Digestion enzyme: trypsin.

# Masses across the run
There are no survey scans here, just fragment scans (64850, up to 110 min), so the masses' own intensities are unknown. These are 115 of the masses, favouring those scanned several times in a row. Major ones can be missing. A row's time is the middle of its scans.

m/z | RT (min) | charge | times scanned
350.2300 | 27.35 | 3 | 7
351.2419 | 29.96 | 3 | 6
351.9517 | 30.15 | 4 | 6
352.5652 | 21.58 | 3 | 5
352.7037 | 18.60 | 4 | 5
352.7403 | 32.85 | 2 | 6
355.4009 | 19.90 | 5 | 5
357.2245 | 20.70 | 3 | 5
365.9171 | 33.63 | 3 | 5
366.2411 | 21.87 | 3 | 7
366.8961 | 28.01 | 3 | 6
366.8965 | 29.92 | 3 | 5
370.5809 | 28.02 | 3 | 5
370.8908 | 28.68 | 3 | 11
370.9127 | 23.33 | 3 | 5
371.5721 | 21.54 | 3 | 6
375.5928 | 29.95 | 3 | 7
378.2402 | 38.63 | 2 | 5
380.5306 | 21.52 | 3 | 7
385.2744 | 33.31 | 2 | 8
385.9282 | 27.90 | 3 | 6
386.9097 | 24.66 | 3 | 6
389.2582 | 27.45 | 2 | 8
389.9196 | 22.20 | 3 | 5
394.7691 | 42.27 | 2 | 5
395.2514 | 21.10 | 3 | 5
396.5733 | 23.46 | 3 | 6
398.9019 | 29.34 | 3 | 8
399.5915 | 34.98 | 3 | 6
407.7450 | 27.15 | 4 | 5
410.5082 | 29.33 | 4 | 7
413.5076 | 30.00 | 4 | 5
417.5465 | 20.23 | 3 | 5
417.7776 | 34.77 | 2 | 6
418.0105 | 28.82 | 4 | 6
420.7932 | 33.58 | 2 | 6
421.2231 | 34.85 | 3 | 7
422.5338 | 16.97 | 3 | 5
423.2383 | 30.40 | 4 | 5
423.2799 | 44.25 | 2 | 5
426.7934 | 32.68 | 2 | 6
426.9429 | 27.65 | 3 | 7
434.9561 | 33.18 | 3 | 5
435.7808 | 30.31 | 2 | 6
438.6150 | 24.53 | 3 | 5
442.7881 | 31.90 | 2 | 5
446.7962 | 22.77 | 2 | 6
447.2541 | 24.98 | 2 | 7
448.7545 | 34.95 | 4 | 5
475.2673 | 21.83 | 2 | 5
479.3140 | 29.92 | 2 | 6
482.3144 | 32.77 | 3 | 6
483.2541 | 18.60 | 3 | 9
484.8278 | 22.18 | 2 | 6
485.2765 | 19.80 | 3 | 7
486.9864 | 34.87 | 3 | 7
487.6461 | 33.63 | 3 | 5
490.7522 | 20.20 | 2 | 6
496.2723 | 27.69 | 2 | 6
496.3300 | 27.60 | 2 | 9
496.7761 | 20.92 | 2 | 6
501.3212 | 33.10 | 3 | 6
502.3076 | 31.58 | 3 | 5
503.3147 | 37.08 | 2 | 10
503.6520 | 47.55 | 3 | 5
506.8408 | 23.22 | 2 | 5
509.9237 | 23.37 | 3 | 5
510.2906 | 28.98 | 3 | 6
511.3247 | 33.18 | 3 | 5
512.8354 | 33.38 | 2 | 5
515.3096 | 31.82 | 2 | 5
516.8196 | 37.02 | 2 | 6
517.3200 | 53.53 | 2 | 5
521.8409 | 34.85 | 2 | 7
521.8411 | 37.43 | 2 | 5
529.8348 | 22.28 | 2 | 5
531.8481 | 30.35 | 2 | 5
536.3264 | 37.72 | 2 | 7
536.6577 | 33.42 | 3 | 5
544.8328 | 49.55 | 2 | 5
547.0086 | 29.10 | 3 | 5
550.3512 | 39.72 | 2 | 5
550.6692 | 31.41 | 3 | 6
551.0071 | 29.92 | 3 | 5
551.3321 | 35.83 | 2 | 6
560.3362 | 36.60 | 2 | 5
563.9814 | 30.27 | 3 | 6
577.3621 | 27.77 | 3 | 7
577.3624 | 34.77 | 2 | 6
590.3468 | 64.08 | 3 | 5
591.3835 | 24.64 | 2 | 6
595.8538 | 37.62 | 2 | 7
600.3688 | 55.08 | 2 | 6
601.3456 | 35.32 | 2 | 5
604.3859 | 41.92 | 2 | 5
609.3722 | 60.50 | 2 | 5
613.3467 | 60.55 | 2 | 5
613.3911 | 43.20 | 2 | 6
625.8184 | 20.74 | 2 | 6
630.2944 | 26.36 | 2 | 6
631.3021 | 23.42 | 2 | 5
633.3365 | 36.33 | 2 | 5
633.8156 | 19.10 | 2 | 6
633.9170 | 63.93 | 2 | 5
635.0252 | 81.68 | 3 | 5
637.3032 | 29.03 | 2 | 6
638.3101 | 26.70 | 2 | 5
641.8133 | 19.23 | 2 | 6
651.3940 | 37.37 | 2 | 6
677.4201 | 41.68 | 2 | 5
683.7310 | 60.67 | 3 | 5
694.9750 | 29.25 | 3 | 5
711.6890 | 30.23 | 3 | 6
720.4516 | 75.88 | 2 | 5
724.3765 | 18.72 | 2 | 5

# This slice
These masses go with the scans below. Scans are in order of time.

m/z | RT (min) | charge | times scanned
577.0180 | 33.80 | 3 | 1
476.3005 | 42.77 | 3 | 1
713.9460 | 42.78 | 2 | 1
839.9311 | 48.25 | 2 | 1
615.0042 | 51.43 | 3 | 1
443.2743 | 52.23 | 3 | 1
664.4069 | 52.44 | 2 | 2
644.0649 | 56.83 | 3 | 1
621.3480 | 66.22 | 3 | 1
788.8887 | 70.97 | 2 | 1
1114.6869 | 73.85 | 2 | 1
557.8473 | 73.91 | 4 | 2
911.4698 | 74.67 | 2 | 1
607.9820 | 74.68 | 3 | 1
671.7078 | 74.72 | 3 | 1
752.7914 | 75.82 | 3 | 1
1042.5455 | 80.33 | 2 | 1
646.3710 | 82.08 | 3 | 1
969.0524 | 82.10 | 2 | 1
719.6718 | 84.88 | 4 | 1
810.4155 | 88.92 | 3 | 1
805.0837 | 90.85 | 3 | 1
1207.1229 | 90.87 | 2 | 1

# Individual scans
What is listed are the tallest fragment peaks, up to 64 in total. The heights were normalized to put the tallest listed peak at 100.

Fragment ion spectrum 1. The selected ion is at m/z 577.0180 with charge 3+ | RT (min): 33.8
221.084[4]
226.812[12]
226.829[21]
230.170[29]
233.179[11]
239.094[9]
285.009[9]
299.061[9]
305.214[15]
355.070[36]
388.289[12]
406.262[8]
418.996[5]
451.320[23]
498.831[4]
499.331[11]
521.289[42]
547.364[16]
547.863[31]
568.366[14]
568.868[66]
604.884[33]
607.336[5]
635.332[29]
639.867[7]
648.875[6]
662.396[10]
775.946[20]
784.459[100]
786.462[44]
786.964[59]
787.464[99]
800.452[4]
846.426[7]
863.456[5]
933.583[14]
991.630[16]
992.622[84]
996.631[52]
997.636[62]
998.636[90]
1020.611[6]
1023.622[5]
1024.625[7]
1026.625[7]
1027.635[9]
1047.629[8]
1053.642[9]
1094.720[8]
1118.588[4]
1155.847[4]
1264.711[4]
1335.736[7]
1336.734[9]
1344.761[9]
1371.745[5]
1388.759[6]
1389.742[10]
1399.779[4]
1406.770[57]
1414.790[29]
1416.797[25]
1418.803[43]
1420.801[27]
Interpreted peaks: 305.214 tag ion; 406.262 b1; 451.320 y1; 499.331 y3++; 521.289 b2; 547.863 y4++; 604.884 y5++; 607.336 a3; 635.332 b3; 639.867 b6++; 662.396 y6++; 846.426 b5; 1094.720 y4
Putative peptide: (+304.21)-TDNPNK(+304.21)K(+304.21)
Reliability: 0.90

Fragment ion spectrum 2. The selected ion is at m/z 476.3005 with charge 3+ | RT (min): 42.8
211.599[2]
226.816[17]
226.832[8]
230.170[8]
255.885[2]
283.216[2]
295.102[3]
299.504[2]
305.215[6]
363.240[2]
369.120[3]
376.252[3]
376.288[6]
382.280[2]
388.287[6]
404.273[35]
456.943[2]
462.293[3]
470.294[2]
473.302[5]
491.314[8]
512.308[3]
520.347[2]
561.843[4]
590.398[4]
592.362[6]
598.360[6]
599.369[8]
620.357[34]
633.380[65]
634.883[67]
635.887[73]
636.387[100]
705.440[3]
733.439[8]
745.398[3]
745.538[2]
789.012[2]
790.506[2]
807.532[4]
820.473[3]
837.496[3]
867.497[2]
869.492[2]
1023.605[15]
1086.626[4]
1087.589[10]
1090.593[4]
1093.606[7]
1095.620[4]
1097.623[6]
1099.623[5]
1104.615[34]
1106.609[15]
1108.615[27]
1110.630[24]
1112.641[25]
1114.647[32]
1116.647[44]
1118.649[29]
Interpreted peaks: 305.215 tag ion; 376.288 a1; 404.273 y4++; 470.294 prec-H2O+++; 473.302 b2-H2O; 491.314 b2; 512.308 y6++; 590.398 y2-NH3; 592.362 a3; 620.357 b3; 705.440 a4; 733.439 b4; 790.506 y4-NH3; 807.532 y4; 820.473 b5; 1023.605 y6
Putative peptide: (+304.21)-VSEISK(+304.21)R
Reliability: 0.98

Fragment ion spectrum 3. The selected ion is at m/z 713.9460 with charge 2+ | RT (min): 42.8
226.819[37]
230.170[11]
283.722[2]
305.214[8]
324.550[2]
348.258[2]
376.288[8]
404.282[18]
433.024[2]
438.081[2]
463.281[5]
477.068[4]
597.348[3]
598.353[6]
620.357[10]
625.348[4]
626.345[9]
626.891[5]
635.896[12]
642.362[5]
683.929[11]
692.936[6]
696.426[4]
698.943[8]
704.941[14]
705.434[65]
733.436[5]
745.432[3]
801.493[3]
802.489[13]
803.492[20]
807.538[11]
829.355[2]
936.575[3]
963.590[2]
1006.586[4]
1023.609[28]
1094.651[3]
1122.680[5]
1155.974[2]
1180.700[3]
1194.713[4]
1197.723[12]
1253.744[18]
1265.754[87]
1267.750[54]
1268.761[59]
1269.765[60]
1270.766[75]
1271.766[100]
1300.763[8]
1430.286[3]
Same neutral mass as scan 2, in a different charge state and at about the same time. The peaks in common include scan 2's b3, b4, y4 and y6.
Interpreted peaks: 305.214 tag ion; 376.288 a1; 404.282 b1; 620.357 b3; 626.891 b6++; 704.941 prec-H2O++; 705.434 prec-NH3++; 733.436 b4; 807.538 y4; 936.575 y5; 1006.586 y6-NH3; 1023.609 y6
Putative peptide: (+304.21)-VSEISK(+304.21)R
Reliability: 0.98

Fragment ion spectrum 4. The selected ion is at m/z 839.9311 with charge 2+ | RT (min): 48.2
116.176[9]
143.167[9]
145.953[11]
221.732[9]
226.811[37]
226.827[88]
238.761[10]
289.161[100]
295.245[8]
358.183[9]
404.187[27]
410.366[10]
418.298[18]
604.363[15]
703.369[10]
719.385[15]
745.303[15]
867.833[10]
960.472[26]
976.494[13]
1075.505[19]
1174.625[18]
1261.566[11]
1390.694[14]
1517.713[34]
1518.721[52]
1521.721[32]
Interpreted peaks: 289.161 y3; 404.187 y4; 418.298 b1; 604.363 b3; 703.369 y7; 719.385 b4; 960.472 y9; 976.494 b6; 1075.505 y10; 1174.625 b8; 1261.566 y12; 1390.694 b10
Putative peptide: (+304.21)-LADDEQVVTN(+0.98)GGR
Reliability: 0.99

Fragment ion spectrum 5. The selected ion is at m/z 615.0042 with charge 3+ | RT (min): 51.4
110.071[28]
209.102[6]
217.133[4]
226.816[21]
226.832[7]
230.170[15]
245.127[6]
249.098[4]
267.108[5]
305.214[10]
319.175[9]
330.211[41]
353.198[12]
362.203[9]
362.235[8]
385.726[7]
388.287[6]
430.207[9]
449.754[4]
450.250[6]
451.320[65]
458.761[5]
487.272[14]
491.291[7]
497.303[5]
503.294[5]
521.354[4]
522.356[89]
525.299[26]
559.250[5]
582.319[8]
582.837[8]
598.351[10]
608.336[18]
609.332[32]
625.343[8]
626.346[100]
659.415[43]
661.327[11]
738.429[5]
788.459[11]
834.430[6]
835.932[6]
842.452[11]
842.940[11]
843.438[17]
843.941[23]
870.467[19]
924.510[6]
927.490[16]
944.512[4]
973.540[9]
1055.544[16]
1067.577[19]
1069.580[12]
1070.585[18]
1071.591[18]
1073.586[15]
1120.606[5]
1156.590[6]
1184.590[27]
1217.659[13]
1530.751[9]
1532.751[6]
Interpreted peaks: 110.071 imm. H; 209.102 HA internal; 217.133 PF-CO internal; 245.127 PF internal; 249.098 EH-H2O internal; 267.108 EH internal; 305.214 tag ion; 330.211 y3++; 362.235 b1; 385.726 y4-H2O++; 430.207 PFGQ internal; 449.754 y5-H2O++; 450.250 y5-NH3++; 451.320 y1; 458.761 y5++; 487.272 y6++; 497.303 a2; 522.356 y2; 525.299 b2; 559.250 PFGQE internal; 598.351 a3; 608.336 b3-H2O; 609.332 y8++; 626.346 b3; 659.415 y3; 661.327 b9++; 788.459 y4; 870.467 b5; 927.490 b6; 973.540 y6; 1055.544 b7; 1120.606 y7; 1156.590 a8; 1184.590 b8; 1217.659 y8
Putative peptide: (+304.21)-GYTPFGQEHAK(+304.21)
Reliability: 0.99

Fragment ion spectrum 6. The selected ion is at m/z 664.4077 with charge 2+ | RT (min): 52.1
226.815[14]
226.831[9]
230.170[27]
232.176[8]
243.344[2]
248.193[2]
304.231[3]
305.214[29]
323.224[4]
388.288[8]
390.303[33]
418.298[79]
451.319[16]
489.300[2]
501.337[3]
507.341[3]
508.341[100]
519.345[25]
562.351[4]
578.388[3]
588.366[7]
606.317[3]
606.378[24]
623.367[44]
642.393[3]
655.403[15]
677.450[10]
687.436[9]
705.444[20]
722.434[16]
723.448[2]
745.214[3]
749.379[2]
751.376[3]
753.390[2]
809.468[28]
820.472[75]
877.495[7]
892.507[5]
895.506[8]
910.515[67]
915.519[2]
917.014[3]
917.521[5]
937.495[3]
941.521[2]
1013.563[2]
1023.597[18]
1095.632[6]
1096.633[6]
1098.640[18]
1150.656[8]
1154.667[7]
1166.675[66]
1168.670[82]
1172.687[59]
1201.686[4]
Interpreted peaks: 305.214 tag ion; 390.303 a1; 418.298 b1; 451.319 y1; 501.337 b2-H2O; 508.341 y2; 519.345 b2; 578.388 a3; 588.366 b3-H2O; 606.378 b3; 623.367 y3; 655.403 prec-H2O++; 677.450 a4; 687.436 b4-H2O; 705.444 b4; 722.434 y4; 809.468 y5; 820.472 b5; 877.495 b6; 892.507 y6-H2O; 910.515 y6
Putative peptide: (+304.21)-ITSVDGK(+304.21)
Reliability: 0.99

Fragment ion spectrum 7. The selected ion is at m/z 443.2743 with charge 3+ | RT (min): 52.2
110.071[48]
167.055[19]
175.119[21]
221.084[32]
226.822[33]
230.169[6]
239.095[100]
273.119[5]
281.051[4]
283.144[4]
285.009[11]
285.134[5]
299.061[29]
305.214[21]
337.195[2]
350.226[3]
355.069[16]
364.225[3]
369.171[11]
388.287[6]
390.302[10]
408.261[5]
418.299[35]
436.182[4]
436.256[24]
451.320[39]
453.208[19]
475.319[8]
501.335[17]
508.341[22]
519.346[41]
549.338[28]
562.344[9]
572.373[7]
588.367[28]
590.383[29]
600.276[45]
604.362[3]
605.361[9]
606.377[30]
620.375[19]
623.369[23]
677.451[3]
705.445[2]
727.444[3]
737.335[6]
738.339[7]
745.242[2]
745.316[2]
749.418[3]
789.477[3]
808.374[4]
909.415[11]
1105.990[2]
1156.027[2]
The same neutral mass as scan 6, at another charge and at about the same time. Recurring here: that scan's b1, b2, b3, b4, y1, y2 and y3.
Interpreted peaks: 305.214 tag ion; 390.302 a1; 418.299 b1; 451.320 y1; 501.335 b2-H2O; 508.341 y2; 519.346 b2; 588.367 b3-H2O; 605.361 y3-H2O; 606.377 b3; 623.369 y3; 677.451 a4; 705.445 b4
Putative peptide: (+304.21)-ITSVDGK(+304.21)
Reliability: 0.99
Likely interfering peptide: (+304.21)-LTAHFYDR (3+, m/z 442.91): 175.119 y1; 453.208 y3; 590.383 b3; 600.276 y4; 727.444 b4; 737.335 y5; 808.374 y6; 909.415 y7

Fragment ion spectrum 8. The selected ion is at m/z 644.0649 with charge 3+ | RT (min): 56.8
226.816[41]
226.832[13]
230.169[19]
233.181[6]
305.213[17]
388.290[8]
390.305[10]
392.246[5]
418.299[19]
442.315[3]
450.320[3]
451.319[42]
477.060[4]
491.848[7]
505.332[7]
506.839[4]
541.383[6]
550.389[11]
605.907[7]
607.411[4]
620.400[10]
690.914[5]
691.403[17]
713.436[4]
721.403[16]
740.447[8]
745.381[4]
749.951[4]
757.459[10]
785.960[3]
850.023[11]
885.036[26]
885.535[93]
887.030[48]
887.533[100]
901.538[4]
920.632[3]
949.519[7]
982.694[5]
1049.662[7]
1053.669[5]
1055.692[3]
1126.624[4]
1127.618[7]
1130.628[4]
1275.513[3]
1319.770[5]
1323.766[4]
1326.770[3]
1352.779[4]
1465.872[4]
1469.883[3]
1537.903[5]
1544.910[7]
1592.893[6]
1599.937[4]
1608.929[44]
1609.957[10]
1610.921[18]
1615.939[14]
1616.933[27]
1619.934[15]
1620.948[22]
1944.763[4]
Interpreted peaks: 305.213 tag ion; 392.246 b1; 442.315 y2++; 451.319 y1; 505.332 b2; 506.839 y3++; 620.400 y5++; 691.403 b4; 713.436 y7++; 740.447 b8++
Putative peptide: (+304.21)-SLADNLEK(+304.21)K(+304.21)
Reliability: 0.90

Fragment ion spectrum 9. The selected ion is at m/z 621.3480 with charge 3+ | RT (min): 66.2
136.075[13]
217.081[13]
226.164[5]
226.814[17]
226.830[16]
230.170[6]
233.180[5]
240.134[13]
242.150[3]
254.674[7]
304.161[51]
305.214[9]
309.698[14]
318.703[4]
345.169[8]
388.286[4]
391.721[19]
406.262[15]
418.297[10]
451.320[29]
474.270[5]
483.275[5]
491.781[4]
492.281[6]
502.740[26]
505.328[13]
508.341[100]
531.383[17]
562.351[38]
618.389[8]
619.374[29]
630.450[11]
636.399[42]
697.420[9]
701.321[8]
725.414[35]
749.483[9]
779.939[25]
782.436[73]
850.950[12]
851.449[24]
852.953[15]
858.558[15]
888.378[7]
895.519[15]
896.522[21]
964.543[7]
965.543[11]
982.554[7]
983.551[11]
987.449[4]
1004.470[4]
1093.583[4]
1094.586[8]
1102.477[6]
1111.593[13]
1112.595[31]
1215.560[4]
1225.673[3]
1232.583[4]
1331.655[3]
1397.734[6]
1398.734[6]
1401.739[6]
Interpreted peaks: 304.161 y2; 305.214 tag ion; 345.169 y5++; 418.297 b1; 502.740 y8++; 531.383 b2; 630.450 b3; 779.939 b11++; 858.558 b5; 888.378 y7-NH3; 987.449 y8-NH3; 1004.470 y8; 1102.477 y9-NH3; 1215.560 y10-NH3; 1232.583 y10; 1331.655 y11
Putative peptide: (+304.21)-IIVIDVSENRDER
Reliability: 0.99
Likely interfering peptide: (+304.21)-TVGYGLSEIQGK(+304.21) (3+, m/z 620.70): 451.320 y1; 505.328 b2; 508.341 y2; 562.351 b3; 636.399 y3; 725.414 b4; 749.483 y4; 782.436 b5; 895.519 b6; 982.554 b7; 1111.593 b8

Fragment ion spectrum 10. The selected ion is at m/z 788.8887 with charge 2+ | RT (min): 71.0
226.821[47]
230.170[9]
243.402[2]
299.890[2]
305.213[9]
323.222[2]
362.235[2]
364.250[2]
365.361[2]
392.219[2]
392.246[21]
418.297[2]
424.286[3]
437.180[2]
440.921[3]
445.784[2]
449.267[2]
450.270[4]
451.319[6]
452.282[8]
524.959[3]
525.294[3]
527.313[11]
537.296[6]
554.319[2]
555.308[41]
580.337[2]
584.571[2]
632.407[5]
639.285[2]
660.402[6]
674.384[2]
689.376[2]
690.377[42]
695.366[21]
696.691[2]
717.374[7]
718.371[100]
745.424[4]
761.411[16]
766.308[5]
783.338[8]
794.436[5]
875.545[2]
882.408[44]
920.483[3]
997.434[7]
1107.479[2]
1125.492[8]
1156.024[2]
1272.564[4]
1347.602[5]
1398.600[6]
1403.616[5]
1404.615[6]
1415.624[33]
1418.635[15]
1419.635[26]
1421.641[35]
Interpreted peaks: 305.213 tag ion; 424.286 a1; 452.282 b1; 580.337 b2; 639.285 y5; 695.366 b3; 766.308 y7-NH3; 783.338 y7; 794.436 b4; 882.408 y8; 920.483 b6-H2O; 997.434 y9; 1107.479 y10-H2O; 1125.492 y10
Putative peptide: (+304.21)-FQDVGSFD(-18.01)YGR
Reliability: 0.70
Not ruled out: (+304.21)-FQDVGS(-18.01)FDYGR (prob. 0.10); something else (prob. 0.20)
The fragments leave the site open.

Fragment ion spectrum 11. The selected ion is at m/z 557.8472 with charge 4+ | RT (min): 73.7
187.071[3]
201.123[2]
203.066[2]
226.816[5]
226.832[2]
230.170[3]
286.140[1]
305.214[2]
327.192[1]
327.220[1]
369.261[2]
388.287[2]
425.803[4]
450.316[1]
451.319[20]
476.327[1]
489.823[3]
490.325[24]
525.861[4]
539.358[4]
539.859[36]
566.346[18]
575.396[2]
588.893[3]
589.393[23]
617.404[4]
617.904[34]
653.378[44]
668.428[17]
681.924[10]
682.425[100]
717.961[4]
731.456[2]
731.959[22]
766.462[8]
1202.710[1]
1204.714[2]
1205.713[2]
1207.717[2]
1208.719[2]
Interpreted peaks: 187.071 GE internal; 201.123 IS internal; 203.066 SD internal; 286.140 VGE internal; 305.214 tag ion; 327.192 y3++; 369.261 b1++; 425.803 b2++; 451.319 y1; 490.325 b3++; 539.859 b4++; 566.346 y2; 589.393 b5++; 617.904 b6++; 653.378 y3; 682.425 b7++; 731.959 b8++; 766.462 y4
Putative peptide: (+304.21)-K(+304.21)IEVVGEVISDK(+304.21)
Reliability: 0.99

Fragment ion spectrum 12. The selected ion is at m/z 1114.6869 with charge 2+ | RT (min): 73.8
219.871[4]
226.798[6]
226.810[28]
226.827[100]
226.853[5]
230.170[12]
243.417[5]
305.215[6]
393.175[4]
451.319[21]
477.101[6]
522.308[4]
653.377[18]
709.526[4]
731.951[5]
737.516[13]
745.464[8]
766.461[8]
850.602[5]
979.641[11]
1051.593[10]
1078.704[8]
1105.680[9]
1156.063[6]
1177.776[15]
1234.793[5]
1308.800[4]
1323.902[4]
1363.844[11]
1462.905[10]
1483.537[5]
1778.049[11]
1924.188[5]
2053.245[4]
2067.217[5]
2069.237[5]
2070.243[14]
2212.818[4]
Same neutral mass as scan 11, at another charge and at about the same time. Shared peaks include that scan's b8++, y1, y3 and y4.
Interpreted peaks: 305.215 tag ion; 451.319 y1; 653.377 y3; 709.526 a1; 731.951 b8++; 737.516 b1; 766.461 y4; 850.602 b2; 979.641 b3; 1051.593 y7; 1078.704 b4; 1105.680 prec-H2O++; 1177.776 b5; 1234.793 b6; 1363.844 b7; 1462.905 b8; 1778.049 b11
Putative peptide: (+304.21)-K(+304.21)IEVVGEVISDK(+304.21)
Reliability: 0.99

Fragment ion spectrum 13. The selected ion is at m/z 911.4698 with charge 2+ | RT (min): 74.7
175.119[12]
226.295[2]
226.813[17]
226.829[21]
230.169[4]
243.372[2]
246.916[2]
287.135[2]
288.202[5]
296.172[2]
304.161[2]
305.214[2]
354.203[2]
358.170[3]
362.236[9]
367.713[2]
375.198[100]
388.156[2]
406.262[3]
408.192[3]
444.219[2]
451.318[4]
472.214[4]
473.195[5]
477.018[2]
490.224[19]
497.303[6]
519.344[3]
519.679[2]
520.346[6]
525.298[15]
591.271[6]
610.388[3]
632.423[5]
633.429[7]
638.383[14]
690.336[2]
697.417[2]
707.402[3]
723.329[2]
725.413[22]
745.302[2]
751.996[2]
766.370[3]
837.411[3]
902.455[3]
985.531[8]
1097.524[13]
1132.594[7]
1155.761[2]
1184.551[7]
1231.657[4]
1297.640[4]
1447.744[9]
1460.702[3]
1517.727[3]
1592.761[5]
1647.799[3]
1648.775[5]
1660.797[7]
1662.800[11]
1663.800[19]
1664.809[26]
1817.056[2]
Interpreted peaks: 175.119 y1; 287.135 y2-NH3; 304.161 y2; 305.214 tag ion; 358.170 y3-NH3; 362.236 b1; 375.198 y3; 408.192 PYF internal; 472.214 y4-H2O; 473.195 y4-NH3; 490.224 y4; 497.303 a2; 525.298 b2; 591.271 y5; 610.388 a3; 638.383 b3; 690.336 y6; 697.417 a4; 707.402 b4-H2O; 723.329 PYFVTN(+0.98) internal; 725.413 b4; 837.411 y7; 902.455 prec-H2O++; 985.531 b6; 1097.524 y9; 1132.594 b7; 1184.551 y10; 1231.657 b8; 1297.640 y11; 1447.744 b10; 1460.702 y12
Putative peptide: (+304.21)-GYLSPYFVTN(+0.98)AER
Reliability: 0.99

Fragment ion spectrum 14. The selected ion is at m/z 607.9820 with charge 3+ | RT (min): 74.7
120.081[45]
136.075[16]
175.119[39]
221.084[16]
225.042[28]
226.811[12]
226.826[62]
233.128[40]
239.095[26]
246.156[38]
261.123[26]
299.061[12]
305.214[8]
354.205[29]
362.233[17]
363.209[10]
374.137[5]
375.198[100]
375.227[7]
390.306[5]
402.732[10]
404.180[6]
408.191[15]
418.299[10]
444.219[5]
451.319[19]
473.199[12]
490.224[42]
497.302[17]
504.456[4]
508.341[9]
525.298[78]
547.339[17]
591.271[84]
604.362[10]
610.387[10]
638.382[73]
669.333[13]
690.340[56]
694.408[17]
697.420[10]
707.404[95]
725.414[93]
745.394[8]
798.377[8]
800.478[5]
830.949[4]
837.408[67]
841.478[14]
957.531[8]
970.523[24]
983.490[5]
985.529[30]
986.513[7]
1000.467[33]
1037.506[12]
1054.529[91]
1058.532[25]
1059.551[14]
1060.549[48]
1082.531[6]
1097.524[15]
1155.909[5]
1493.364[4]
The same neutral mass as scan 13, at another charge and at about the same time. Shared peaks include scan 13's b6, y1, y3, y4, y5, y6, y7 and y9.
Interpreted peaks: 120.081 imm. F; 136.075 imm. Y; 175.119 y1; 233.128 PY-CO internal; 261.123 PY internal; 305.214 tag ion; 362.233 b1; 375.198 y3; 408.191 PYF internal; 473.199 y4-NH3; 490.224 y4; 497.302 a2; 525.298 b2; 591.271 y5; 610.387 a3; 638.382 b3; 690.340 y6; 697.420 a4; 707.404 b4-H2O; 725.414 b4; 837.408 y7; 957.531 a6; 985.529 b6; 1000.467 y8; 1097.524 y9
Putative peptide: (+304.21)-GYLSPYFVTN(+0.98)AER
Reliability: 0.99

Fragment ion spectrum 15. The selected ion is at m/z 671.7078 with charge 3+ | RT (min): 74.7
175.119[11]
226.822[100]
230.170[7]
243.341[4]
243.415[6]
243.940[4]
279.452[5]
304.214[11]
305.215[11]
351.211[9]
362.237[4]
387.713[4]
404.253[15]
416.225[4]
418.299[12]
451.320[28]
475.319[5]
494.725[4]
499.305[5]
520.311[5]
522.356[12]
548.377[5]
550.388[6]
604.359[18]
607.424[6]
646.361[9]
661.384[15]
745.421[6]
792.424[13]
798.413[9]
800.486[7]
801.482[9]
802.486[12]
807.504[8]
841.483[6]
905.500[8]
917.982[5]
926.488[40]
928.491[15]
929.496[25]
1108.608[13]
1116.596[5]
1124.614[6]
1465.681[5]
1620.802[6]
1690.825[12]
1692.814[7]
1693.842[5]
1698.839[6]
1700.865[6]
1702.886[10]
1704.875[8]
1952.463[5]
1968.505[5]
Interpreted peaks: 175.119 y1; 304.214 y2++; 305.215 tag ion; 404.253 y4++; 418.299 b1; 475.319 b2; 607.424 y2; 661.384 b4; 792.424 b5; 798.413 y11++; 807.504 y4; 905.500 b6; 1108.608 y6
Putative peptide: (+304.21)-IGAN(+0.98)MIWDAEK(+304.21)R
Reliability: 0.98

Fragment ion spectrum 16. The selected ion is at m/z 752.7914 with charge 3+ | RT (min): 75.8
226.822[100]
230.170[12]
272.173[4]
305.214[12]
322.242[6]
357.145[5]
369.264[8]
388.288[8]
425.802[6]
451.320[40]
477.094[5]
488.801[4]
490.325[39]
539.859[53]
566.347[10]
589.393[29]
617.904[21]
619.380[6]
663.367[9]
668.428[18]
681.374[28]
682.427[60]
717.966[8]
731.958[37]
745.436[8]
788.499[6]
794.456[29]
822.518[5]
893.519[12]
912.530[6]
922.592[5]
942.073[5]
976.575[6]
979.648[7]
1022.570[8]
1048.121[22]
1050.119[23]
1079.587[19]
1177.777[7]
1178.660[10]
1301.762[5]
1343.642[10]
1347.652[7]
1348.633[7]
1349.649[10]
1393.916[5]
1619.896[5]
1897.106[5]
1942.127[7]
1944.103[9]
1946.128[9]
Compared with scan 11, this peptide measures about 27.99 Da heavier. The peaks in common include scan 11's b3++, b4++, b5++, b6++, b7++, b8++, y1 and y2. Moved by the same mass: scan 11's y3 to 681.374, y4 to 794.456.
Interpreted peaks: 305.214 tag ion; 369.264 b1++; 425.802 b2++; 451.320 y1; 490.325 b3++; 539.859 b4++; 566.347 y2; 589.393 b5++; 617.904 b6++; 663.367 y3-H2O; 681.374 y3; 682.427 b7++; 731.958 b8++; 788.499 b9++; 794.456 y4; 893.519 y5; 979.648 b3; 1022.570 y6; 1079.587 y7; 1177.777 b5; 1178.660 y8
Putative peptide: (+304.21)-K(+304.21)IEVVGEVIS(+27.99)DK(+304.21)
Reliability: 0.90

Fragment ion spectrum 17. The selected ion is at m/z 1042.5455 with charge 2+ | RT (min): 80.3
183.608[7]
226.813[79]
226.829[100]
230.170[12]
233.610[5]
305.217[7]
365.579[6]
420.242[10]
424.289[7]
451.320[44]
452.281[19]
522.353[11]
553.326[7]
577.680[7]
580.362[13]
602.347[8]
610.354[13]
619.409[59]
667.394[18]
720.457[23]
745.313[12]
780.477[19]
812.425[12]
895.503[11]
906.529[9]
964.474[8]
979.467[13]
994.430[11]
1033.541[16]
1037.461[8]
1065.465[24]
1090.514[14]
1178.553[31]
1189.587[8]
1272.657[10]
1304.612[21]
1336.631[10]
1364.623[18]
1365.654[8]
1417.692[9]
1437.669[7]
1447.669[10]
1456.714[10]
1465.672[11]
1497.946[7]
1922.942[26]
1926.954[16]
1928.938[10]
Interpreted peaks: 305.217 tag ion; 424.289 a1; 451.320 y1; 452.281 b1; 553.326 b2; 580.362 y2; 610.354 b3; 667.394 y3; 780.477 y4; 812.425 b4; 895.503 y5; 1033.541 prec-H2O++; 1090.514 b6; 1189.587 b7; 1272.657 y8; 1304.612 b8; 1417.692 b9; 1456.714 y9-H2O
Putative peptide: (+304.21)-FTGW(+15.99)YDVDLSEK(+304.21)
Reliability: 0.90

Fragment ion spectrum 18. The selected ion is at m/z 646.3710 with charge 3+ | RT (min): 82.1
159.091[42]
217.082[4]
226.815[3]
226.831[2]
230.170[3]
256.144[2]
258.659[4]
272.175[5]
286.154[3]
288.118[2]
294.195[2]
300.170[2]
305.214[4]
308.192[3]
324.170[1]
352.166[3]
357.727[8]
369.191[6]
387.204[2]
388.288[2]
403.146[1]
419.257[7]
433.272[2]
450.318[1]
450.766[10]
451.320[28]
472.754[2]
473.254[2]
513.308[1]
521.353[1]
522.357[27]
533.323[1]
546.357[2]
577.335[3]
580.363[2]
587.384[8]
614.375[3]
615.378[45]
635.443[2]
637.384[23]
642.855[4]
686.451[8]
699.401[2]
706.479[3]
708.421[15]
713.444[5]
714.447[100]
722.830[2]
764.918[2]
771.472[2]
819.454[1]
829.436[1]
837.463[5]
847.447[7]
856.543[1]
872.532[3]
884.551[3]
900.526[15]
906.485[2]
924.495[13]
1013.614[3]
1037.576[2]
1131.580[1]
Interpreted peaks: 159.091 imm. W; 217.082 SE internal; 272.175 WL-CO internal; 286.154 VW internal; 288.118 SEA internal; 300.170 WL internal; 305.214 tag ion; 369.191 WLS-H2O internal; 387.204 WLS internal; 403.146 SEAD internal; 419.257 b2; 451.320 y1; 522.357 y2; 587.384 a4; 615.378 b4; 637.384 y3; 686.451 a5; 708.421 y4; 714.447 b5; 819.454 y5-H2O; 837.463 y5; 872.532 a6; 900.526 b6; 906.485 y6-H2O; 924.495 y6; 1013.614 b7; 1037.576 y7
Putative peptide: (+304.21)-GGPVVWLSEADAK(+304.21)
Reliability: 0.99

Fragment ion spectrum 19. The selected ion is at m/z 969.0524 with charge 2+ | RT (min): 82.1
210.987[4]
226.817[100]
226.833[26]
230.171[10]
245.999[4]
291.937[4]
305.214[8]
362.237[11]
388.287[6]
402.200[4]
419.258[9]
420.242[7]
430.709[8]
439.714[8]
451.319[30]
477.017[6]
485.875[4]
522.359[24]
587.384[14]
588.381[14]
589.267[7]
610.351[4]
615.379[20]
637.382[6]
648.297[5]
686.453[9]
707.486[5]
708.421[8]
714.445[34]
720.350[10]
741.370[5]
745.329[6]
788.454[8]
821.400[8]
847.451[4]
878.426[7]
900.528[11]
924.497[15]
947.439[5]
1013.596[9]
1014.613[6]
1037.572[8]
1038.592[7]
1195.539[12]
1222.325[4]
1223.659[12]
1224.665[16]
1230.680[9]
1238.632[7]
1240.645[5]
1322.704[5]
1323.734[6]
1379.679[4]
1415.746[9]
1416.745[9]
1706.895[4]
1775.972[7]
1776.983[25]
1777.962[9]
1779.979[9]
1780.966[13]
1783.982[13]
Same neutral mass as scan 18, in a different charge state and at about the same time. Recurring here: scan 18's b6, b7, y1, y2, y3, y4, y6 and y7.
Interpreted peaks: 305.214 tag ion; 362.237 b1; 419.258 b2; 451.319 y1; 522.359 y2; 587.384 a4; 615.379 b4; 637.382 y3; 686.453 a5; 708.421 y4; 714.445 b5; 900.528 b6; 924.497 y6; 1013.596 b7; 1037.572 y7; 1223.659 y8; 1224.665 y8 M+1; 1415.746 b11; 1416.745 b11 M+1
Putative peptide: (+304.21)-GGPVVWLSEADAK(+304.21)
Reliability: 0.99

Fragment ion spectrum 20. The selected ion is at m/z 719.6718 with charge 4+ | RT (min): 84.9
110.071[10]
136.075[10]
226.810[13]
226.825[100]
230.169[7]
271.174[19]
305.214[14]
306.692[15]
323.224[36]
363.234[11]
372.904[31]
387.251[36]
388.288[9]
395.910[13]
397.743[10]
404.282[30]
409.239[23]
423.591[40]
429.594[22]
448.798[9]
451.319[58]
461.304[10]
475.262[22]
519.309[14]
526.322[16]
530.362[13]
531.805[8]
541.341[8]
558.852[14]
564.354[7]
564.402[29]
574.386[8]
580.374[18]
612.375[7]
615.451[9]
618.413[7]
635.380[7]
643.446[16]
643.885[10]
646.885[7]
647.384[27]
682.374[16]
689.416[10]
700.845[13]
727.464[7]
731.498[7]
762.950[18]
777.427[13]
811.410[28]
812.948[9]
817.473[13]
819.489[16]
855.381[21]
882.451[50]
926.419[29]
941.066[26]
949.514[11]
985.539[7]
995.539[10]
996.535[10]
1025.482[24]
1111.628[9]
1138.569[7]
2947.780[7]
Interpreted peaks: 136.075 imm. Y; 305.214 tag ion; 404.282 b1; 451.319 y1; 519.309 b2; 564.402 y2; 643.446 IPK(+304.21) internal; 682.374 b3; 727.464 y3; 762.950 b8++; 811.410 b4; 819.489 b9++; 882.451 b5; 941.066 y11++; 985.539 y5; 995.539 b6; 996.535 b6 M+1
Putative peptide: (+304.21)-VDYEAIPK(+304.21)LPGVEEYIK(+304.21)
Reliability: 0.99

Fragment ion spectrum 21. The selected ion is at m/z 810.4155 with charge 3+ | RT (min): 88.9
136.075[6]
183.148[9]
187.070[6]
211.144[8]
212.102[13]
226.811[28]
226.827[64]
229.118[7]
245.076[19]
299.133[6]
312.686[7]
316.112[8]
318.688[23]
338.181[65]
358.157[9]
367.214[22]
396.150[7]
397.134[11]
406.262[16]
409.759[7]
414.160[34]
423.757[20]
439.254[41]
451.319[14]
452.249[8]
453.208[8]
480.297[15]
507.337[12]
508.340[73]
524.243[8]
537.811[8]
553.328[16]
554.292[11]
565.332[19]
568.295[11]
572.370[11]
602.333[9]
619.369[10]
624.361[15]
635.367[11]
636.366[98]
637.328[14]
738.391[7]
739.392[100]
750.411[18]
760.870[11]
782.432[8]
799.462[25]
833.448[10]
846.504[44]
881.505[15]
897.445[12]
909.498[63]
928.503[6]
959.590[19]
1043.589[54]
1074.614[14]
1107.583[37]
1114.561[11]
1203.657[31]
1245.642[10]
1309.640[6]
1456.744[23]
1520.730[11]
Interpreted peaks: 136.075 imm. Y; 299.133 PNS internal; 338.181 y2; 406.262 b1; 414.160 PNSD internal; 453.208 y3; 524.243 y4; 553.328 b2; 554.292 y9++; 624.361 b3; 637.328 y5; 739.392 b4; 750.411 y6; 760.870 y13++; 833.448 y7-CH4SO; 881.505 a6; 897.445 y7; 909.498 b6; 1043.589 y9-CH4SO; 1107.583 y9; 1245.642 y11-CH4SO; 1309.640 y11; 1456.744 y13-CH4SO; 1520.730 y13
Putative peptide: (+304.21)-TFADAVPNSDPLM(+15.99)ILADYR
Reliability: 0.99
Likely interfering peptide: (+304.21)-M(+15.99)IAPILDEIADEYQGK(+304.21) (3+, m/z 810.77): 451.319 y1; 508.340 y2; 565.332 b2; 636.366 b3; 799.462 y4; 846.504 b5; 928.503 y5; 959.590 b6; 1074.614 b7; 1114.561 y7; 1203.657 b8

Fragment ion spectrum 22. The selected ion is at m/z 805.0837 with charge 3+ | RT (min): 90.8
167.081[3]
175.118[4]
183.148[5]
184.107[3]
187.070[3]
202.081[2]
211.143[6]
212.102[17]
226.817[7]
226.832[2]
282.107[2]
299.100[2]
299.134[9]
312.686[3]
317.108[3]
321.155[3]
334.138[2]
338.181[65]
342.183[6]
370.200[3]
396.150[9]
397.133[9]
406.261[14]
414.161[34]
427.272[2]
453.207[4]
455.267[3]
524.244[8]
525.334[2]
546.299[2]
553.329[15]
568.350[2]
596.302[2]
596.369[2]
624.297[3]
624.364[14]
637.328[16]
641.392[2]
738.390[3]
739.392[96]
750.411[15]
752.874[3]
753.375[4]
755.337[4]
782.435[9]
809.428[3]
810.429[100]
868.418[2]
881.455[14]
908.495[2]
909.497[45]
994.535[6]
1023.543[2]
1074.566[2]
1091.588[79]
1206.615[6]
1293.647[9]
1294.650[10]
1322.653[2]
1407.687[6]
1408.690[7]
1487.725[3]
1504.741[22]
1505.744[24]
Compared with scan 21, the neutral mass is about 16.00 Da lighter. Recurring here: that scan's b3, b4, b6, y2, y3, y4, y5 and y6. Moved by the same mass, divided by the ion's charge: scan 21's y7 to 881.455, y9 to 1091.588, y9++ to 546.299, y11 to 1293.647, y13 to 1504.741.
Interpreted peaks: 175.118 y1; 183.148 PL-CO internal; 184.107 PN-CO internal; 187.070 AD internal; 202.081 NS internal; 211.143 PL internal; 212.102 PN internal; 299.100 NSD-H2O internal; 299.134 PNS internal; 317.108 NSD internal; 321.155 y2-NH3; 334.138 FAD internal; 338.181 y2; 342.183 PLM internal; 406.261 b1; 414.161 PNSD internal; 453.207 y3; 455.267 PLMI internal; 524.244 y4; 525.334 a2; 546.299 y9++; 553.329 b2; 568.350 PLMIL internal; 596.369 a3; 624.297 PNSDPL internal; 624.364 b3; 637.328 y5; 739.392 b4; 750.411 y6; 752.874 y13++; 753.375 y13++ M+1; 782.435 a5; 810.429 b5; 881.455 y7; 909.497 b6; 994.535 y8; 1074.566 y9-NH3; 1091.588 y9; 1206.615 y10; 1293.647 y11; 1294.650 a10; 1322.653 b10; 1407.687 y12; 1408.690 y12 M+1; 1487.725 y13-NH3; 1504.741 y13; 1505.744 y13 M+1
Putative peptide: (+304.21)-TFADAVPNSDPLMILADYR
Reliability: 0.99

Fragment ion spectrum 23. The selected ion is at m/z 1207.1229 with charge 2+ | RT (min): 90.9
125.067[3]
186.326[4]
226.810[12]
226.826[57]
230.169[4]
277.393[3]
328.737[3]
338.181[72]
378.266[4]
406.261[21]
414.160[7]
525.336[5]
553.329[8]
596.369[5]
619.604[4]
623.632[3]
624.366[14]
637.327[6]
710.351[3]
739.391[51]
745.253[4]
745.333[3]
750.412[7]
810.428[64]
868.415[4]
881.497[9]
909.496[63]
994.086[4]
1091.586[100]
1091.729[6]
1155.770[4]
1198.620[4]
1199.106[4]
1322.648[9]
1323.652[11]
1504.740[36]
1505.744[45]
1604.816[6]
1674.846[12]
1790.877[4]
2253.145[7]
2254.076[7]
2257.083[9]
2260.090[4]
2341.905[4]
Same neutral mass as scan 22, in a different charge state and at about the same time. The peaks in common include scan 22's b5, b6, b10, y2, y5, y6, y9 and y13.
Interpreted peaks: 338.181 y2; 378.266 a1; 406.261 b1; 414.160 PNSD internal; 525.336 a2; 553.329 b2; 596.369 a3; 624.366 b3; 637.327 y5; 739.391 b4; 750.412 y6; 810.428 b5; 881.497 a6; 909.496 b6; 1091.586 y9; 1322.648 b10; 1323.652 b10 M+1; 1504.740 y13; 1505.744 y13 M+1; 1674.846 y15
Putative peptide: (+304.21)-TFADAVPNSDPLMILADYR
Reliability: 0.99

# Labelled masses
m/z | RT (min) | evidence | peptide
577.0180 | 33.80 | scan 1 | (+304.21)-TDNPNK(+304.21)K(+304.21)
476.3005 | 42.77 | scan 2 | (+304.21)-VSEISK(+304.21)R
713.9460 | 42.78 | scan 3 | (+304.21)-VSEISK(+304.21)R
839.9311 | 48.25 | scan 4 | (+304.21)-LADDEQVVTN(+0.98)GGR
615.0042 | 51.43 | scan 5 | (+304.21)-GYTPFGQEHAK(+304.21)
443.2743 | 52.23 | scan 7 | (+304.21)-ITSVDGK(+304.21)
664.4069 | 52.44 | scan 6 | (+304.21)-ITSVDGK(+304.21)
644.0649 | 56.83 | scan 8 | (+304.21)-SLADNLEK(+304.21)K(+304.21)
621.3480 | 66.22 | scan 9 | (+304.21)-IIVIDVSENRDER
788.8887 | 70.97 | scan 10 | (+304.21)-FQDVGSFD(-18.01)YGR (site uncertain)
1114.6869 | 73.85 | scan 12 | (+304.21)-K(+304.21)IEVVGEVISDK(+304.21)
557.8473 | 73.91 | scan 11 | (+304.21)-K(+304.21)IEVVGEVISDK(+304.21)
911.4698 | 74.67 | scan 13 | (+304.21)-GYLSPYFVTN(+0.98)AER
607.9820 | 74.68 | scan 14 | (+304.21)-GYLSPYFVTN(+0.98)AER
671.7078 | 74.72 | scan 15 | (+304.21)-IGAN(+0.98)MIWDAEK(+304.21)R
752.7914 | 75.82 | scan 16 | (+304.21)-K(+304.21)IEVVGEVIS(+27.99)DK(+304.21)
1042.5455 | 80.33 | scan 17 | (+304.21)-FTGW(+15.99)YDVDLSEK(+304.21)
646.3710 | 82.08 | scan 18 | (+304.21)-GGPVVWLSEADAK(+304.21)
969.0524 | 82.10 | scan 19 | (+304.21)-GGPVVWLSEADAK(+304.21)
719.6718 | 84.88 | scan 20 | (+304.21)-VDYEAIPK(+304.21)LPGVEEYIK(+304.21)
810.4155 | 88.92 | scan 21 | (+304.21)-TFADAVPNSDPLM(+15.99)ILADYR
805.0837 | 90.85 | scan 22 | (+304.21)-TFADAVPNSDPLMILADYR
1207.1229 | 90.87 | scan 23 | (+304.21)-TFADAVPNSDPLMILADYR